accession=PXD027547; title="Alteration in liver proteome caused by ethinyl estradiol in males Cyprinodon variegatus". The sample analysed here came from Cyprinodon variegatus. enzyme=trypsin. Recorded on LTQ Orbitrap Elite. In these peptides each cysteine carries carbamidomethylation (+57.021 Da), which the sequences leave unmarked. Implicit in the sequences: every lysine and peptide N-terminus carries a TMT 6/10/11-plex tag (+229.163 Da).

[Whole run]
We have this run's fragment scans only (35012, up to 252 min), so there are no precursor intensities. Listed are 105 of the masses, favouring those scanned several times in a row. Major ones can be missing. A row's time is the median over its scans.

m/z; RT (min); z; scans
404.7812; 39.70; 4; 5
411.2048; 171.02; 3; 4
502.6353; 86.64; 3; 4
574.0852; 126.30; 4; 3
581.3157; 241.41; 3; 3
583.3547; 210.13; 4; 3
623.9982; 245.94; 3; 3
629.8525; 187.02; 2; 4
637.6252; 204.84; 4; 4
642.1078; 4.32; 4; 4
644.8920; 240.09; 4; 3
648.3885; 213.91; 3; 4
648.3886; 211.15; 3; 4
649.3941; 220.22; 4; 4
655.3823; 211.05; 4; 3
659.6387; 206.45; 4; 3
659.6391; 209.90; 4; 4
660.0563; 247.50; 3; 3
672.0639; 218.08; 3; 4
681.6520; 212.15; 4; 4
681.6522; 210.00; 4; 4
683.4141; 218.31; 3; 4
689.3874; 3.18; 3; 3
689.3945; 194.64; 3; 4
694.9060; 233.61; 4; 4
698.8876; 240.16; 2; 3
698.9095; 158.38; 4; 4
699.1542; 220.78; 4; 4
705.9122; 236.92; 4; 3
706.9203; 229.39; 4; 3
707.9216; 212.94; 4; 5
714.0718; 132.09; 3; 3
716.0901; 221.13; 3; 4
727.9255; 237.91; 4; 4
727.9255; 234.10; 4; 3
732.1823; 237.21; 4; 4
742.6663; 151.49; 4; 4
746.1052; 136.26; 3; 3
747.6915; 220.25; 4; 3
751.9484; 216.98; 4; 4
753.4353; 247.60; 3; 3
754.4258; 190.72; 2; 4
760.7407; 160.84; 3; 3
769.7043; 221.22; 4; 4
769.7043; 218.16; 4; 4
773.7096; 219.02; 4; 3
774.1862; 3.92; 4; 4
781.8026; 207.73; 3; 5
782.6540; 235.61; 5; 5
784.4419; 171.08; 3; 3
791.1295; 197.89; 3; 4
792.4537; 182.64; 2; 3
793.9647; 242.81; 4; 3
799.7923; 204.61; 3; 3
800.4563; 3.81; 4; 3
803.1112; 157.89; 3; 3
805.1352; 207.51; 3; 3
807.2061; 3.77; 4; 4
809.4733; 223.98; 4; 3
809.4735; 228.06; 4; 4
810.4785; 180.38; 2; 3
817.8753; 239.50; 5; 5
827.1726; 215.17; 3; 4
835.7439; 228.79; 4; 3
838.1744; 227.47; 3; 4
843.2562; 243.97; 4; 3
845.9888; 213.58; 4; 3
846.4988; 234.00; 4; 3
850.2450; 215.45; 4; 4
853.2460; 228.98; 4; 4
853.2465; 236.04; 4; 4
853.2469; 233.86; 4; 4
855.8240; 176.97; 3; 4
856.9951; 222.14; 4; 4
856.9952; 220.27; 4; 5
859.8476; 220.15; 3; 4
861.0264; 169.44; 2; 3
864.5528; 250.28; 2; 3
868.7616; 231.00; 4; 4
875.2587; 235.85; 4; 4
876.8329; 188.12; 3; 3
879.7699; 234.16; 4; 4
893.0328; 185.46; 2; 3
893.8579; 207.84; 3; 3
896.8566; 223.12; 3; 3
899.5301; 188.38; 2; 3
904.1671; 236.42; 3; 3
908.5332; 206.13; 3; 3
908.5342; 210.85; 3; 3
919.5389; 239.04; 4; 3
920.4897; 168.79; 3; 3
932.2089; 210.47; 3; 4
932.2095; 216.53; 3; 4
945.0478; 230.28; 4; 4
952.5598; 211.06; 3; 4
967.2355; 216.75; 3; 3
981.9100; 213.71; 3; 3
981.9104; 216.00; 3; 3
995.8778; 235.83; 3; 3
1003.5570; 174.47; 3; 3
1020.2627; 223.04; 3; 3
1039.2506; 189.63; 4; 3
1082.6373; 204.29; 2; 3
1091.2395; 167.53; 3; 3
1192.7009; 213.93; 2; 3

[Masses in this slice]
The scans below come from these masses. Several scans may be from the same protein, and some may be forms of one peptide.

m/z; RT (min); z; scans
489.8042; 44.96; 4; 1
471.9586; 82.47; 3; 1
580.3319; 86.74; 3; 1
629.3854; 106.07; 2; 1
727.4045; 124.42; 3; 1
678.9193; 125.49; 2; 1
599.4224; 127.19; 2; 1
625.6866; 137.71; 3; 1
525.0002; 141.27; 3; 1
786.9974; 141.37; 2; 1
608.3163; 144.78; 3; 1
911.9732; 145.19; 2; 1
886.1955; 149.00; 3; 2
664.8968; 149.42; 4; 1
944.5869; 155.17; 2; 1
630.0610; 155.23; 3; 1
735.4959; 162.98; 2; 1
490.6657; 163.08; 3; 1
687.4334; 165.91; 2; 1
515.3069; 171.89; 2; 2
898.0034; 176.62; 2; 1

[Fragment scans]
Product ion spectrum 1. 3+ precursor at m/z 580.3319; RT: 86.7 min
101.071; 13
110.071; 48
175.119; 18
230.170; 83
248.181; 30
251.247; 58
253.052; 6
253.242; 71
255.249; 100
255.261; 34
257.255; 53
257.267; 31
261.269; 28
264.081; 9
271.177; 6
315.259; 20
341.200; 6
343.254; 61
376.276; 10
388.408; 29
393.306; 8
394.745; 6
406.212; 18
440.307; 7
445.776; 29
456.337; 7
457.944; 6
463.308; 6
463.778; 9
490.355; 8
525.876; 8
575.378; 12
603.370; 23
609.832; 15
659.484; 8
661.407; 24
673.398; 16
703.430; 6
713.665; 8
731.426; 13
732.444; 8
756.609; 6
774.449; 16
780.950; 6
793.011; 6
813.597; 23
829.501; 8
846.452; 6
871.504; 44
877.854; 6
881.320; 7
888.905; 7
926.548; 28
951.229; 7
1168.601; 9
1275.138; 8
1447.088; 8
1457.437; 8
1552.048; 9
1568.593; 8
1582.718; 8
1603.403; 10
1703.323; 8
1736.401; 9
Leading candidate: LPYQHPTGSIQIR
Confidence in the match: 0.98
Other contenders: none in contention
From: Vitellogenin 5 (A0A3Q2GA16)
Matched peaks:
175.119  y1 +R
673.398  y6
774.449  y7 +T
871.504  y8 +P
343.254  b1 +L
440.307  b2 +P
603.370  b3 +Y
731.426  b4 +Q
271.177  y2-NH3
315.259  a1
575.378  a3
703.430  a4
101.071  imm(Q)
110.071  imm(H)
230.170  whole tag

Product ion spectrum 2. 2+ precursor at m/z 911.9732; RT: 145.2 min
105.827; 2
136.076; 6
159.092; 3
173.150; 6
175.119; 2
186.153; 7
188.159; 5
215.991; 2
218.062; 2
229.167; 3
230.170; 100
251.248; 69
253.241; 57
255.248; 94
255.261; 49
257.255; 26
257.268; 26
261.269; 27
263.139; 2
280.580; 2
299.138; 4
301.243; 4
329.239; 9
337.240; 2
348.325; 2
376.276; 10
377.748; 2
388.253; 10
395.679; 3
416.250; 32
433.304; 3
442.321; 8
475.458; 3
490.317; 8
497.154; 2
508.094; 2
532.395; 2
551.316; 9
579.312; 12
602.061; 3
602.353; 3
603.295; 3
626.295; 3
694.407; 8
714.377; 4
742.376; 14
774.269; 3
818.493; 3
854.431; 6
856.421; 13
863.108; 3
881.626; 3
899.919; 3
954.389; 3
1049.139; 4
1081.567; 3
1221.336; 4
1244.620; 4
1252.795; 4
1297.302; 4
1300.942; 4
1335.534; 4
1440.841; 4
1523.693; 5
Leading candidate: WYYNLCGFNK
Confidence in the match: 0.99
Other contenders: none in contention
From: Cytochrome b-c1 complex subunit 7 (A0A3Q2DEC6)
Matched peaks:
376.276  y1 +K
490.317  y2 +N
694.407  y4 +GF
854.431  y5 +C
1081.567  y7 +NL
1244.620  y8 +Y
416.250  b1 +W
579.312  b2 +Y
742.376  b3 +Y
856.421  b4 +N
388.253  a1
551.316  a2
714.377  a3
136.076  imm(Y)
159.092  imm(W)
230.170  whole tag

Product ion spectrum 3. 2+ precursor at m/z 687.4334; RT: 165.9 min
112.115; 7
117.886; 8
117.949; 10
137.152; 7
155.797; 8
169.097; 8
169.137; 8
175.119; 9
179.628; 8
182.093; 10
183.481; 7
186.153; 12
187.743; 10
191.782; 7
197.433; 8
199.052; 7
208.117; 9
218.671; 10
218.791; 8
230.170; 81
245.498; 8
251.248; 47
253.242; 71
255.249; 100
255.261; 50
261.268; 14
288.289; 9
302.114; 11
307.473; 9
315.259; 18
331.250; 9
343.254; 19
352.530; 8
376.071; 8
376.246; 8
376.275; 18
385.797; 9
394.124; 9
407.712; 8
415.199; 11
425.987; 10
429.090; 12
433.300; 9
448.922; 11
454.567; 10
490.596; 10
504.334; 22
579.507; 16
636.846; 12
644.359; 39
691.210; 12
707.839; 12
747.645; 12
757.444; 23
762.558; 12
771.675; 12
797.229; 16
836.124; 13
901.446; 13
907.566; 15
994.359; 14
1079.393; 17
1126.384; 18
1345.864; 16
Leading candidate: LWDLIAGK
Confidence in the match: 0.90
Other contenders: none in contention
From: Pleiotropic regulator 1 (A0A3Q2FUB3)
Matched peaks:
376.275  y1 +K
433.300  y2 +G
504.334  y3 +A
343.254  b1 +L
644.359  b3 +WD
757.444  b4 +L
315.259  a1
230.170  whole tag

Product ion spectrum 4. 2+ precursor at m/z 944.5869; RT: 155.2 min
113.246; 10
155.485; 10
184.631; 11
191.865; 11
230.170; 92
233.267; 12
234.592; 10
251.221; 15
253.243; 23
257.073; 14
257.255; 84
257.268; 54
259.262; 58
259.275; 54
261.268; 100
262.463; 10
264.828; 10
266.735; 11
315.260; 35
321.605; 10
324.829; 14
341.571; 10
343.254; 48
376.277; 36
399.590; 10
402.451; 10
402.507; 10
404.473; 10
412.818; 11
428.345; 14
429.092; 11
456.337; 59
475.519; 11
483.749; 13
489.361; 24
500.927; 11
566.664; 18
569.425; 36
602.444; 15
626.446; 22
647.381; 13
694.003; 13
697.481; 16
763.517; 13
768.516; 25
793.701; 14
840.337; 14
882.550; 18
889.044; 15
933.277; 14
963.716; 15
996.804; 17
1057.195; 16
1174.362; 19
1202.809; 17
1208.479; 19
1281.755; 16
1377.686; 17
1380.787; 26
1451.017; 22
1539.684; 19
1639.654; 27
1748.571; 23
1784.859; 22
Leading candidate: ILIGAANPGSYILK
Confidence in the match: 0.99
Other contenders: none in contention
From: Vitellogenin 5 (A0A3Q2GA16)
Matched peaks:
376.277  y1 +K
489.361  y2 +L
602.444  y3 +I
343.254  b1 +I
456.337  b2 +L
569.425  b3 +I
626.446  b4 +G
697.481  b5 +A
768.516  b6 +A
882.550  b7 +N
315.260  a1
428.345  a2
230.170  whole tag

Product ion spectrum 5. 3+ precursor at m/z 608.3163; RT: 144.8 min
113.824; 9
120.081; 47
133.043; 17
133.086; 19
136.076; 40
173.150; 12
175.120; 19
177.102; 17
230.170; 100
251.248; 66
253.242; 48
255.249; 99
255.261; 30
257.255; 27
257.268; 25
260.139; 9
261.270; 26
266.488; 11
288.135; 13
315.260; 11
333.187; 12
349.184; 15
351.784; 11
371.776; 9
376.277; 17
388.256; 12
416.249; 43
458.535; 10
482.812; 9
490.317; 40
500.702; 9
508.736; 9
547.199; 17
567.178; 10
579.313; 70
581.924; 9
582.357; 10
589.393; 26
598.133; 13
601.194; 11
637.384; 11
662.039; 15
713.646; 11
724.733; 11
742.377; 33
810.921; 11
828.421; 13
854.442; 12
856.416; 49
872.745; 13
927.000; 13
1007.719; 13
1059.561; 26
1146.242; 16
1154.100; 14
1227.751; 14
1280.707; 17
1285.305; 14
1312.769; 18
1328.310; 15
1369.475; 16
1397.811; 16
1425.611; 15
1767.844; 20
Same neutral mass as scan 2, at another charge and at about the same time. Shared peaks include that scan's b1, b2, b3, b4, y1, y2 and y5.
Leading candidate: WYYNLCGFNK
Confidence in the match: 0.99
Other contenders: none in contention
From: Cytochrome b-c1 complex subunit 7 (A0A3Q2DEC6)
Matched peaks:
376.277  y1 +K
490.317  y2 +N
637.384  y3 +F
854.442  y5 +CG
416.249  b1 +W
579.313  b2 +Y
742.377  b3 +Y
856.416  b4 +N
388.256  a1
828.421  a4
120.081  imm(F)
133.043  imm(C(cam))
136.076  imm(Y)
230.170  whole tag

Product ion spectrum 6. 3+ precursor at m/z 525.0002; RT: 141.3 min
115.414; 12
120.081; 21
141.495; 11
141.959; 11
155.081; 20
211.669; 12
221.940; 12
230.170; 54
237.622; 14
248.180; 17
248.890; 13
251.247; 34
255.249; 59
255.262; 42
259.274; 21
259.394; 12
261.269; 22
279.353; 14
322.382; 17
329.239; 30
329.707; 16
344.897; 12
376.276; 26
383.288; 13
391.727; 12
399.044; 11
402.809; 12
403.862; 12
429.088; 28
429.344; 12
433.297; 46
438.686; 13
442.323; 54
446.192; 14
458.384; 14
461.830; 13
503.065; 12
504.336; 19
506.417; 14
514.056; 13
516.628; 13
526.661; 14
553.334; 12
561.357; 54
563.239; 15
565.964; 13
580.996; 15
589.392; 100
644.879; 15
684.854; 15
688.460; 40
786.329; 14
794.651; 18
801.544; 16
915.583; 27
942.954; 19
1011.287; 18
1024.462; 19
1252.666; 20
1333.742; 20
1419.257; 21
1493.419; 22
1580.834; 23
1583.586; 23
Leading candidate: VIFVLGGPGAGK
Confidence in the match: 0.99
Other contenders: none in contention
From: Nucleoside-diphosphate kinase (A0A3Q2DU92)
Matched peaks:
376.276  y1 +K
433.297  y2 +G
504.336  y3 +A
561.357  y4 +G
329.707  y5++ +P
329.239  b1 +V
442.323  b2 +I
589.392  b3 +F
688.460  b4 +V
801.544  b5 +L
915.583  b7 +GG
120.081  imm(F)
230.170  whole tag

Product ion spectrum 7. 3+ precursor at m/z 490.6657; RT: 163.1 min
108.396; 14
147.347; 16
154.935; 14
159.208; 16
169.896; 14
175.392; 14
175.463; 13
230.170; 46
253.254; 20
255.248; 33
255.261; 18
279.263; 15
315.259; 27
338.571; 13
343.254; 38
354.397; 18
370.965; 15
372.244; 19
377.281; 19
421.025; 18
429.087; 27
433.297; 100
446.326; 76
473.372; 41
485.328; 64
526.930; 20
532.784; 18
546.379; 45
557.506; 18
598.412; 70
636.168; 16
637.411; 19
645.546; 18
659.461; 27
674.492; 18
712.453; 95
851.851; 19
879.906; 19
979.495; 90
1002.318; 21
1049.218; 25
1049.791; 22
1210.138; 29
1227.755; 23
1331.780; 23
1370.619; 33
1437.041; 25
Leading candidate: AALLNVLIGK
Confidence in the match: 0.99
Other contenders: none in contention
From: 2-hydroxyacyl-CoA lyase 2 (A0A3Q2DE02)
Matched peaks:
433.297  y2 +GK
546.379  y3 +I
659.461  y4 +L
372.244  b2 +AA
485.328  b3 +L
598.412  b4 +L
712.453  b5 +N
230.170  whole tag

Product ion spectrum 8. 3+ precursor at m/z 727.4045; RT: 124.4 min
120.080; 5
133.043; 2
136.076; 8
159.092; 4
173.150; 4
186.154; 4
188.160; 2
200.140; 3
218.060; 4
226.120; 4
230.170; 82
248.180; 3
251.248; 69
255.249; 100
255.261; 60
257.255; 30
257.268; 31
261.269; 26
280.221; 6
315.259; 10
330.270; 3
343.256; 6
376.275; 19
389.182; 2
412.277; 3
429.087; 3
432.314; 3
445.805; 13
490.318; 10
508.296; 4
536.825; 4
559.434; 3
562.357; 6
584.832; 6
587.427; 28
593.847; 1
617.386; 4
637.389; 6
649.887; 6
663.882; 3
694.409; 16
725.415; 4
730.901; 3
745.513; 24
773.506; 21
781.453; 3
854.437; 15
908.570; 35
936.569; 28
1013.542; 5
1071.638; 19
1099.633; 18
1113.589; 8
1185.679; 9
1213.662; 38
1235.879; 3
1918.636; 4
Relative to scan 2, the neutral mass is about 357.26 Da heavier. Recurring here: that scan's y1, y2, y4 and y5. Shifted by that mass: scan 2's b1 to 773.506 (b2 here), b2 to 936.569 (b3 here), b3 to 1099.633 (b4 here).
Leading candidate: KWYYNLCGFNK
Confidence in the match: 0.99
Other contenders: none in contention
From: Cytochrome b-c1 complex subunit 7 (A0A3Q2DEC6)
Matched peaks:
376.275  y1 +K
490.318  y2 +N
637.389  y3 +F
694.409  y4 +G
854.437  y5 +C
587.427  b1 +K
773.506  b2 +W
936.569  b3 +Y
1099.633  b4 +Y
663.882  b6++ +NL
559.434  a1
745.513  a2
908.570  a3
1071.638  a4
120.080  imm(F)
133.043  imm(C(cam))
136.076  imm(Y)
159.092  imm(W)
230.170  whole tag

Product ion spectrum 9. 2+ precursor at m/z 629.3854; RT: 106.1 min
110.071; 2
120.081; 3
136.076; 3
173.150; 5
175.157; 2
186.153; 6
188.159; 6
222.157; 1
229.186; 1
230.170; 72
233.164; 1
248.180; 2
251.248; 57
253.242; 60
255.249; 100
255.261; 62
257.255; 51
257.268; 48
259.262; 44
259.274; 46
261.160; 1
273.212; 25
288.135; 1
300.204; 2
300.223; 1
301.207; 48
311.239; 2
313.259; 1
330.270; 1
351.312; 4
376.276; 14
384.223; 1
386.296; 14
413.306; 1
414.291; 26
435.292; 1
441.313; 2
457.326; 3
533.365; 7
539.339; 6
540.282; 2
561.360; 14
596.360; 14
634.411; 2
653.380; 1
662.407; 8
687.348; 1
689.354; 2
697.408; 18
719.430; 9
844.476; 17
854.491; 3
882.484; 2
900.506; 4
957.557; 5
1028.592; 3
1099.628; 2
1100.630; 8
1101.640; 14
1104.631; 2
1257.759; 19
Leading candidate: AIFTGYK
Confidence in the match: 0.99
Other contenders: none in contention
From: Large ribosomal subunit protein eL33 (A0A3Q2G7M4)
Matched peaks:
376.276  y1 +K
539.339  y2 +Y
596.360  y3 +G
697.408  y4 +T
844.476  y5 +F
957.557  y6 +I
301.207  b1 +A
414.291  b2 +I
561.360  b3 +F
662.407  b4 +T
719.430  b5 +G
882.484  b6 +Y
273.212  a1
386.296  a2
533.365  a3
634.411  a4
854.491  a6
1257.759  p
120.081  imm(F)
136.076  imm(Y)
230.170  whole tag

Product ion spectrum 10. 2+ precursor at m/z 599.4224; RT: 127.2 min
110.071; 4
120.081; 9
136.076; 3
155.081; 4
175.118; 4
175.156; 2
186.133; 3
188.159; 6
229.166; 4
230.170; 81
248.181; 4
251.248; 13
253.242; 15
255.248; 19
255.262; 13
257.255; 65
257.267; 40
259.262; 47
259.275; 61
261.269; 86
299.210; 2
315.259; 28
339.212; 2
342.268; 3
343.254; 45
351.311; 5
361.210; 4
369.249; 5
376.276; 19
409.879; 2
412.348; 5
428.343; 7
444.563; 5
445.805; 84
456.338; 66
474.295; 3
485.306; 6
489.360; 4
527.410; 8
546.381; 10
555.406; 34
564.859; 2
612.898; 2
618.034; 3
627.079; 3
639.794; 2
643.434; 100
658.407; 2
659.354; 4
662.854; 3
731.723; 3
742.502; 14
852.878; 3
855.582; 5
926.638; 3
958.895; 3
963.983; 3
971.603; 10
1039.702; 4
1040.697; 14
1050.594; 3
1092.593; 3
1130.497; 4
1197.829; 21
Leading candidate: ILVPGLK
Confidence in the match: 0.99
Other contenders: none in contention
From: Vitellogenin 5 (A0A3Q2GA16)
Matched peaks:
376.276  y1 +K
489.360  y2 +L
546.381  y3 +G
643.434  y4 +P
742.502  y5 +V
855.582  y6 +L
343.254  b1 +I
456.338  b2 +L
555.406  b3 +V
315.259  a1
428.343  a2
527.410  a3
1197.829  p
230.170  whole tag

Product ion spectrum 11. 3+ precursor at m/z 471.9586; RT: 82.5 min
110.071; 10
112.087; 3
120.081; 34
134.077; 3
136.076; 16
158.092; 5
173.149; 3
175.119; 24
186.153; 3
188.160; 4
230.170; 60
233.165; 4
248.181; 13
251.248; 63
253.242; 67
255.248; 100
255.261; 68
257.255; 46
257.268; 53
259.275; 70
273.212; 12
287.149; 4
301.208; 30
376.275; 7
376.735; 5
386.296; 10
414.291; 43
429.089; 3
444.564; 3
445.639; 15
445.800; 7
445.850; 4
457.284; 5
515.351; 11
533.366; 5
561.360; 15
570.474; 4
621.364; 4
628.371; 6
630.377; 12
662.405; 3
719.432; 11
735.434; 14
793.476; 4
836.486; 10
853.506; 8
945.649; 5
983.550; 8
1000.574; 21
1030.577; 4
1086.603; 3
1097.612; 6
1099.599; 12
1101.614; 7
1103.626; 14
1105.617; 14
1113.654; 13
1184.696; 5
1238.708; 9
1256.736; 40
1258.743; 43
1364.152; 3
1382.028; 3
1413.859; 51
Compared with scan 9, this peptide measures about 156.10 Da heavier. Recurring here: that scan's b1, b2, b3, b4 and b5. Shifted by that mass: that scan's y4 to 853.506 (y5 here), y5 to 1000.574 (y6 here), y6 to 1113.654 (y7 here).
Leading candidate: AIFTGYKR
Confidence in the match: 0.99
Other contenders: none in contention
From: Large ribosomal subunit protein eL33 (A0A3Q2G7M4)
Matched peaks:
175.119  y1 +R
376.735  y4++ +GYK
853.506  y5 +T
1000.574  y6 +F
1113.654  y7 +I
301.208  b1 +A
414.291  b2 +I
561.360  b3 +F
662.405  b4 +T
719.432  b5 +G
158.092  y1-NH3
515.351  y2-NH3
735.434  y4-NH3
836.486  y5-NH3
983.550  y6-NH3
273.212  a1
386.296  a2
533.366  a3
1413.859  p
112.087  imm(R-NH3)
120.081  imm(F)
136.076  imm(Y)
230.170  whole tag

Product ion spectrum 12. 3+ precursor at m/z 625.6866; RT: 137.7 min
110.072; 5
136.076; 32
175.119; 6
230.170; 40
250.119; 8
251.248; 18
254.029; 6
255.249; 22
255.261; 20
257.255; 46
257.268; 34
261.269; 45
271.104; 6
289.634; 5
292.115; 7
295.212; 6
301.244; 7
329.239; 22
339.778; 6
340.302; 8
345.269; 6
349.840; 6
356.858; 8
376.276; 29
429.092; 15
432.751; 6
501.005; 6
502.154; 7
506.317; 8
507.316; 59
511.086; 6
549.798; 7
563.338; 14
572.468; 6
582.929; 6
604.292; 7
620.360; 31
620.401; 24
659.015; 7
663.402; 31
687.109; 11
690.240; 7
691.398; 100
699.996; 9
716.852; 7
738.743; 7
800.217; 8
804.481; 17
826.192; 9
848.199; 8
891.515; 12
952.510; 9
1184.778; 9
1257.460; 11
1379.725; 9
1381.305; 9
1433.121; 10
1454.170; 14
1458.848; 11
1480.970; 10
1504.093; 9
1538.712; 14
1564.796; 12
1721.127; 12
Leading candidate: VFSGAISSNYIMK
Confidence in the match: 0.99
Other contenders: none in contention
From: Vitellogenin 5 (A0A3Q2GA16)
Matched peaks:
376.276  y1 +K
507.316  y2 +M
620.401  y3 +I
329.239  b1 +V
563.338  b3 +FS
620.360  b4 +G
691.398  b5 +A
804.481  b6 +I
891.515  b7 +S
301.244  a1
663.402  a5
136.076  imm(Y)
230.170  whole tag

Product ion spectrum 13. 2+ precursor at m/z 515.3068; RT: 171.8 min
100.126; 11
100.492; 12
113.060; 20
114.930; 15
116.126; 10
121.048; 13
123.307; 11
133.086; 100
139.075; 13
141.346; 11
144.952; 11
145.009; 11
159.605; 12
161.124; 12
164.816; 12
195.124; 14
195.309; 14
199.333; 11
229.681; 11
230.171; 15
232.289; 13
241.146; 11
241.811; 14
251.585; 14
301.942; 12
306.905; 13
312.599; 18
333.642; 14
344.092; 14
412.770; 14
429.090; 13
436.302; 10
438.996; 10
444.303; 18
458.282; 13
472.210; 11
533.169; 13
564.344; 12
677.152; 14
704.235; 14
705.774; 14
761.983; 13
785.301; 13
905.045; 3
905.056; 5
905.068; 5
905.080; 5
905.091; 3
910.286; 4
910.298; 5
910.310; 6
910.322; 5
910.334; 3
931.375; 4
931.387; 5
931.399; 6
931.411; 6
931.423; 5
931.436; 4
Leading candidate: no reliable match

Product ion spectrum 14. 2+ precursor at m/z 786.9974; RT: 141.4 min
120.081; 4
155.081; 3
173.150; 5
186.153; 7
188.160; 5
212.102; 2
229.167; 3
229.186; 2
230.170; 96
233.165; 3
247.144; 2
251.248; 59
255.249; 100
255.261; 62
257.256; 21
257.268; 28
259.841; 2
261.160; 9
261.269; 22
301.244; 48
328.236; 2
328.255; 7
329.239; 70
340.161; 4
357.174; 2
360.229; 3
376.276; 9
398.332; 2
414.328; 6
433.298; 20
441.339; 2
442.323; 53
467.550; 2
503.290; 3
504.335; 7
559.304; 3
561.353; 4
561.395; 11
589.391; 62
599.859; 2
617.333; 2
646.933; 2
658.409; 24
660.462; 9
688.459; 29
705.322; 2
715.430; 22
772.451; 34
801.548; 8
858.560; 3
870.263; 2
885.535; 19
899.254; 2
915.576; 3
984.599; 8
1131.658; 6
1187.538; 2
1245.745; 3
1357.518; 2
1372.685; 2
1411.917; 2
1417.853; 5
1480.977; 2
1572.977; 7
Same neutral mass as scan 6, in a different charge state and at about the same time. Recurring here: that scan's b2, b3, b4, b5, y1, y2, y3 and y4.
Leading candidate: VIFVLGGPGAGK
Confidence in the match: 0.99
Other contenders: none in contention
From: Nucleoside-diphosphate kinase (A0A3Q2DU92)
Matched peaks:
376.276  y1 +K
433.298  y2 +G
504.335  y3 +A
561.353  y4 +G
658.409  y5 +P
715.430  y6 +G
772.451  y7 +G
885.535  y8 +L
984.599  y9 +V
329.239  b1 +V
442.323  b2 +I
589.391  b3 +F
688.459  b4 +V
801.548  b5 +L
858.560  b6 +G
301.244  a1
414.328  a2
561.395  a3
660.462  a4
1572.977  p
155.081  int. GP
212.102  int. GGP
233.165  int. IF-CO
247.144  int. FV
261.160  int. IF
360.229  int. IFV
120.081  imm(F)
230.170  whole tag

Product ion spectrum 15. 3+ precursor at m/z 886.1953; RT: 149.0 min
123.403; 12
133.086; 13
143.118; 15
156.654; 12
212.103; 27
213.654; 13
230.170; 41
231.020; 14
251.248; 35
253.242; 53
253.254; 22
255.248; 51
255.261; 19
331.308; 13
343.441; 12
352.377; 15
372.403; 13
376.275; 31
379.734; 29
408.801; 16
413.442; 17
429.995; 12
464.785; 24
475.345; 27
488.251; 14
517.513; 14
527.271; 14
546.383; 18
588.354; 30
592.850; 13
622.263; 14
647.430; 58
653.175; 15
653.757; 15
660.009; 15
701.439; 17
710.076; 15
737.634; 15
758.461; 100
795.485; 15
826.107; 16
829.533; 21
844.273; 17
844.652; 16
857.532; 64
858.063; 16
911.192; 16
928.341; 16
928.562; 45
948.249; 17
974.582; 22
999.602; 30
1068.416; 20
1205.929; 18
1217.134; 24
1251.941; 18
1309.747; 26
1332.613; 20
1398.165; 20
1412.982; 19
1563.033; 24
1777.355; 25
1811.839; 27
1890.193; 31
Leading candidate: LSGTIGVAAVTAGPGLTNTVTAVK
Confidence in the match: 0.90
Other contenders: none in contention
From: 2-hydroxyacyl-CoA lyase 2 (A0A3Q2DE02)
Matched peaks:
376.275  y1 +K
475.345  y2 +V
546.383  y3 +A
647.430  y4 +T
588.354  b4
701.439  b5 +I
758.461  b6 +G
857.532  b7 +V
928.562  b8 +A
999.602  b9 +A
829.533  y6-H2O
212.103  int. GPG
230.170  whole tag

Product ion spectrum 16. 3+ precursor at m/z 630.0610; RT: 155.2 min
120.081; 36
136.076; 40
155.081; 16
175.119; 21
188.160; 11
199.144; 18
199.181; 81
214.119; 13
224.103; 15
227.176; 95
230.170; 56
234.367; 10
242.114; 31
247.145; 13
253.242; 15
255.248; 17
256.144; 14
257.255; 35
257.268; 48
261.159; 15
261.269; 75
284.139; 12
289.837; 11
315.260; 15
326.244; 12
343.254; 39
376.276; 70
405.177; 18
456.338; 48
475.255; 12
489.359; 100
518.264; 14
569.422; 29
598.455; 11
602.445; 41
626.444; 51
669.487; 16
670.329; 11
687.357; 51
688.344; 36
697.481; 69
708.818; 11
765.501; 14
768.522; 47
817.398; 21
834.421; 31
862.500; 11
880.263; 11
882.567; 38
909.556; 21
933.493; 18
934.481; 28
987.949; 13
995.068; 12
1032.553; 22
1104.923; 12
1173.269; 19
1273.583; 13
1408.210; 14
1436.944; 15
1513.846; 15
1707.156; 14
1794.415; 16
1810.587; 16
The same neutral mass as scan 4, in a different charge state and at about the same time. Shared peaks include scan 4's b3, b4, b5, b6, b7, y1, y2 and y3.
Leading candidate: ILIGAANPGSYILK
Confidence in the match: 0.99
Other contenders: none in contention
From: Vitellogenin 5 (A0A3Q2GA16)
Matched peaks:
376.276  y1 +K
489.359  y2 +L
602.445  y3 +I
765.501  y4 +Y
909.556  y6 +GS
343.254  b1 +I
456.338  b2 +L
569.422  b3 +I
626.444  b4 +G
697.481  b5 +A
768.522  b6 +A
882.567  b7 +N
315.260  a1
669.487  a5
224.103  int. PGS-H2O
242.114  int. PGS
405.177  int. PGSY
518.264  int. PGSYI
136.076  imm(Y)
230.170  whole tag

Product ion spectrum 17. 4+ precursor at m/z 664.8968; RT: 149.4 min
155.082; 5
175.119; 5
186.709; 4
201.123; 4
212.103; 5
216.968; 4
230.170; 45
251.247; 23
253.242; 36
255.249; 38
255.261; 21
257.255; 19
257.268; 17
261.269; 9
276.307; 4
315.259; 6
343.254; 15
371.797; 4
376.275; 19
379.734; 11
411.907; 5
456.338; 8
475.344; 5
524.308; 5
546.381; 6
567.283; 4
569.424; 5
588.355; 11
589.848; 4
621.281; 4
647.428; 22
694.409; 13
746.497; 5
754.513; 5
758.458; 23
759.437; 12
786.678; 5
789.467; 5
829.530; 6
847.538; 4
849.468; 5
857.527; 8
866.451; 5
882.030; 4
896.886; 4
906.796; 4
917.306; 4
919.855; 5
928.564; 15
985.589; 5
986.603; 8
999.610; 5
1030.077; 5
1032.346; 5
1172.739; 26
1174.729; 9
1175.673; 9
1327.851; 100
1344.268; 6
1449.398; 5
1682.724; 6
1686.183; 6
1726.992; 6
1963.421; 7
The same neutral mass as scan 15, in a different charge state and at about the same time. Recurring here: that scan's b6, b7, b8, b9, y1, y2, y3 and y4.
Leading candidate: LSGTIGVAAVTAGPGLTNTVTAVK
Confidence in the match: 0.99
Other contenders: none in contention
From: 2-hydroxyacyl-CoA lyase 2 (A0A3Q2DE02)
Matched peaks:
376.275  y1 +K
475.344  y2 +V
546.381  y3 +A
647.428  y4 +T
746.497  y5 +V
847.538  y6 +T
343.254  b1 +L
588.355  b4 +SGT
758.458  b6 +IG
857.527  b7 +V
928.564  b8 +A
999.610  b9 +A
829.530  y6-H2O
315.259  a1
212.103  int. GPG
230.170  whole tag

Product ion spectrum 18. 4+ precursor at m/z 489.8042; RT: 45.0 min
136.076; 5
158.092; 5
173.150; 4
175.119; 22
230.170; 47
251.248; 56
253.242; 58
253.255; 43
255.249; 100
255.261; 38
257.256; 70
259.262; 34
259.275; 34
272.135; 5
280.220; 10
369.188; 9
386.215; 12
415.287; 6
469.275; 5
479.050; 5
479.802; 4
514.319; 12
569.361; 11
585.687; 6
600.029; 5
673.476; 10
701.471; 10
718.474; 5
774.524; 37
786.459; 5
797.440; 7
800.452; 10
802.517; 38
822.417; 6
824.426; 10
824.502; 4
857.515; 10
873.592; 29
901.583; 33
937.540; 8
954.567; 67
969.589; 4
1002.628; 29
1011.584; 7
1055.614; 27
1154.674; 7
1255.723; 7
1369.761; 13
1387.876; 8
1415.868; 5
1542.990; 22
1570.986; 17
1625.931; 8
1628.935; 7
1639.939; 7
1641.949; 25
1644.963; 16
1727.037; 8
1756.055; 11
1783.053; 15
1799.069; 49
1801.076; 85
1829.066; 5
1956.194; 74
Leading candidate: KNTVTPGGKPNR
Confidence in the match: 0.99
Other contenders: none in contention
From: Large ribosomal subunit protein eL33 (A0A3Q2G7M4)
Matched peaks:
175.119  y1 +R
386.215  y3 +PN
857.515  y6 +GGK
954.567  y7 +P
1055.614  y8 +T
1154.674  y9 +V
1255.723  y10 +T
1369.761  y11 +N
701.471  b2 +KN
802.517  b3 +T
901.583  b4 +V
1002.628  b5 +T
1570.986  b9
158.092  y1-NH3
272.135  y2-NH3
369.188  y3-NH3
937.540  y7-NH3
469.275  y7-NH3++
673.476  a2
774.524  a3
873.592  a4
1542.990  a9
1956.194  p
569.361  int. KPN
230.170  whole tag

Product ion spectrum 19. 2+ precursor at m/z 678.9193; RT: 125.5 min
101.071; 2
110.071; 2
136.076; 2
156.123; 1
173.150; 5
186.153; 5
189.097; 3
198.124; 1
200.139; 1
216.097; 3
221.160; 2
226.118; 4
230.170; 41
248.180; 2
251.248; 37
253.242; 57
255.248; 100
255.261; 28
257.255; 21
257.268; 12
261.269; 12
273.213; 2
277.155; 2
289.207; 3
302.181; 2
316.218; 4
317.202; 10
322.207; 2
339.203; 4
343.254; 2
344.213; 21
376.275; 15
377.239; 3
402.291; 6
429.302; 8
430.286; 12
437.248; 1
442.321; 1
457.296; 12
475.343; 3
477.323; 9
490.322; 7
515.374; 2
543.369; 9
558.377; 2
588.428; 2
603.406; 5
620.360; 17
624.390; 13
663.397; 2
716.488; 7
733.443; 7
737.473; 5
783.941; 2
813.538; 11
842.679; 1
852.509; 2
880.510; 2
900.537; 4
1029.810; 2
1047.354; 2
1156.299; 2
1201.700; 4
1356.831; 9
Leading candidate: NIYIFTK
Confidence in the match: 0.99
Other contenders: none in contention
From: Uncharacterized LOC107084537 (A0A3Q2EHY8)
Matched peaks:
376.275  y1 +K
477.323  y2 +T
624.390  y3 +F
737.473  y4 +I
900.537  y5 +Y
344.213  b1 +N
457.296  b2 +I
620.360  b3 +Y
733.443  b4 +I
880.510  b5 +F
316.218  a1
429.302  a2
1356.831  p
136.076  imm(Y)
230.170  whole tag
Probably mixed in: SIIPQIVK (2+), giving b2 430.286, y2 475.343, b3 543.369, y3 588.428, y4 716.488, y5 813.538

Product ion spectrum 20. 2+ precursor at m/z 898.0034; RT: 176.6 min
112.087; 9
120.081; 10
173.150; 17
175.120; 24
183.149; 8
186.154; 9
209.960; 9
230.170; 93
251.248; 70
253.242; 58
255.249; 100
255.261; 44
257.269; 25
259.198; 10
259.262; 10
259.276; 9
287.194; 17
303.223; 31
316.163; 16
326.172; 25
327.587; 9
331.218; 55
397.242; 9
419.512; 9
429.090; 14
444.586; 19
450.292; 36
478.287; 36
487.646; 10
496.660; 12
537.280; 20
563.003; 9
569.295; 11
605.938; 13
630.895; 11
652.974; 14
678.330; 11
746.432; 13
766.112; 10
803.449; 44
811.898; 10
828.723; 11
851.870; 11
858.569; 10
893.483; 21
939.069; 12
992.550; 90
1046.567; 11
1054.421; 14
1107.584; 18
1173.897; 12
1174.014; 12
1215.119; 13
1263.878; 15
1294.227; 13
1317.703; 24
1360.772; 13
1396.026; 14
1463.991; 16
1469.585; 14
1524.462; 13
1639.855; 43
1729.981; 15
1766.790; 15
Leading candidate: TFPLDVGSIVGFTGR
Confidence in the match: 0.99
Other contenders: none in contention
From: Prolyl endopeptidase (A0A3Q2C866)
Matched peaks:
175.120  y1 +R
537.280  y5
893.483  y9
992.550  y10 +V
1107.584  y11 +D
1317.703  y13 +PL
331.218  b1 +T
478.287  b2 +F
803.449  b5 +PLD
1046.567  b8 +VGS
316.163  y3-NH3
303.223  a1
450.292  a2
326.172  int. PLD
569.295  int. PLDVGS
112.087  imm(R-NH3)
120.081  imm(F)
230.170  whole tag

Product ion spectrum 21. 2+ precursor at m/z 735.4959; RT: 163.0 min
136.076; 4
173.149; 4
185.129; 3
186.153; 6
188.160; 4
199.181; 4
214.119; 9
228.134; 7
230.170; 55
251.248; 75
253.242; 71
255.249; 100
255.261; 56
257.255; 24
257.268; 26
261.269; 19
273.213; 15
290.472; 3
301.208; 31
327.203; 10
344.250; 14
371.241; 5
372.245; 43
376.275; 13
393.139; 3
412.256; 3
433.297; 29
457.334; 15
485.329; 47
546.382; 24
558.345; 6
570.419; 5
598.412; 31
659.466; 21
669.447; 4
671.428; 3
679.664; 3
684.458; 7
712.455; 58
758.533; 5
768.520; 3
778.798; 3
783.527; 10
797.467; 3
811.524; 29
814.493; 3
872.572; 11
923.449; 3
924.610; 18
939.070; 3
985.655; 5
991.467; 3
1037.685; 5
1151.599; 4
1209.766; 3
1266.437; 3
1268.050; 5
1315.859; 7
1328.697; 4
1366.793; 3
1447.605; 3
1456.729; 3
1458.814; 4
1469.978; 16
Same neutral mass as scan 7, in a different charge state and at about the same time. Recurring here: that scan's b2, b3, b4, b5, y2, y3 and y4.
Leading candidate: AALLNVLIGK
Confidence in the match: 0.99
Other contenders: none in contention
From: 2-hydroxyacyl-CoA lyase 2 (A0A3Q2DE02)
Matched peaks:
376.275  y1 +K
433.297  y2 +G
546.382  y3 +I
659.466  y4 +L
758.533  y5 +V
872.572  y6 +N
985.655  y7 +L
301.208  b1 +A
372.245  b2 +A
485.329  b3 +L
598.412  b4 +L
712.455  b5 +N
811.524  b6 +V
924.610  b7 +L
1037.685  b8 +I
273.213  a1
344.250  a2
457.334  a3
570.419  a4
684.458  a5
783.527  a6
1469.978  p
185.129  int. AL
214.119  int. NV
228.134  int. LN
327.203  int. LNV
412.256  int. ALLN
230.170  whole tag

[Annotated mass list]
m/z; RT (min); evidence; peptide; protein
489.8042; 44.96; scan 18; KNTVTPGGKPNR; Large ribosomal subunit protein eL33 (A0A3Q2G7M4)
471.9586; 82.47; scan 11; AIFTGYKR; Large ribosomal subunit protein eL33 (A0A3Q2G7M4)
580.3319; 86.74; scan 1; LPYQHPTGSIQIR; Vitellogenin 5 (A0A3Q2GA16)
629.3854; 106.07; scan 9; AIFTGYK; Large ribosomal subunit protein eL33 (A0A3Q2G7M4)
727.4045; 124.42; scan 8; KWYYNLCGFNK; Cytochrome b-c1 complex subunit 7 (A0A3Q2DEC6)
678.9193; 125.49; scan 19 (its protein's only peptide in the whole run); NIYIFTK; Uncharacterized LOC107084537 (A0A3Q2EHY8) (rests on one peptide)
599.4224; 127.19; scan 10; ILVPGLK; Vitellogenin 5 (A0A3Q2GA16)
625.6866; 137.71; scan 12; VFSGAISSNYIMK; Vitellogenin 5 (A0A3Q2GA16)
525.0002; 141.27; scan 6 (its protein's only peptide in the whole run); VIFVLGGPGAGK; Nucleoside-diphosphate kinase (A0A3Q2DU92) (rests on one peptide)
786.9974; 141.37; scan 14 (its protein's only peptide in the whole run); VIFVLGGPGAGK; Nucleoside-diphosphate kinase (A0A3Q2DU92) (rests on one peptide)
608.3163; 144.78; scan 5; WYYNLCGFNK; Cytochrome b-c1 complex subunit 7 (A0A3Q2DEC6)
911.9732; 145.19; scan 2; WYYNLCGFNK; Cytochrome b-c1 complex subunit 7 (A0A3Q2DEC6)
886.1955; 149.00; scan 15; LSGTIGVAAVTAGPGLTNTVTAVK; 2-hydroxyacyl-CoA lyase 2 (A0A3Q2DE02)
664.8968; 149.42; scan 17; LSGTIGVAAVTAGPGLTNTVTAVK; 2-hydroxyacyl-CoA lyase 2 (A0A3Q2DE02)
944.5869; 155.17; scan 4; ILIGAANPGSYILK; Vitellogenin 5 (A0A3Q2GA16)
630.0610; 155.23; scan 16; ILIGAANPGSYILK; Vitellogenin 5 (A0A3Q2GA16)
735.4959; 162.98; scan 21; AALLNVLIGK; 2-hydroxyacyl-CoA lyase 2 (A0A3Q2DE02)
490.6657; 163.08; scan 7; AALLNVLIGK; 2-hydroxyacyl-CoA lyase 2 (A0A3Q2DE02)
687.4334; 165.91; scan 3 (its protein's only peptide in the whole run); LWDLIAGK; Pleiotropic regulator 1 (A0A3Q2FUB3) (rests on one peptide)
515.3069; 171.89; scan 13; no label; -
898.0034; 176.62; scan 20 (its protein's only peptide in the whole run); TFPLDVGSIVGFTGR; Prolyl endopeptidase (A0A3Q2C866) (rests on one peptide)

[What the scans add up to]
- Scans 1, 4, 10, 12 and 16: 4 peptides of Vitellogenin 5 (A0A3Q2GA16). These scans cover residues 51-64, 207-219, 1071-1077 and 1443-1455 of its 1625 residues.
- Scans 2, 5 and 8: 2 peptides of Cytochrome b-c1 complex subunit 7 (A0A3Q2DEC6). These scans cover residues 18-28 of its 110 residues.
- Scans 7, 15, 17 and 21: 2 peptides of 2-hydroxyacyl-CoA lyase 2 (A0A3Q2DE02). These scans cover residues 104-127 and 606-615 of its 625 residues.
- Scans 9, 11 and 18: 3 peptides of Large ribosomal subunit protein eL33 (A0A3Q2G7M4). These scans cover residues 9-16 and 55-66 of its 110 residues.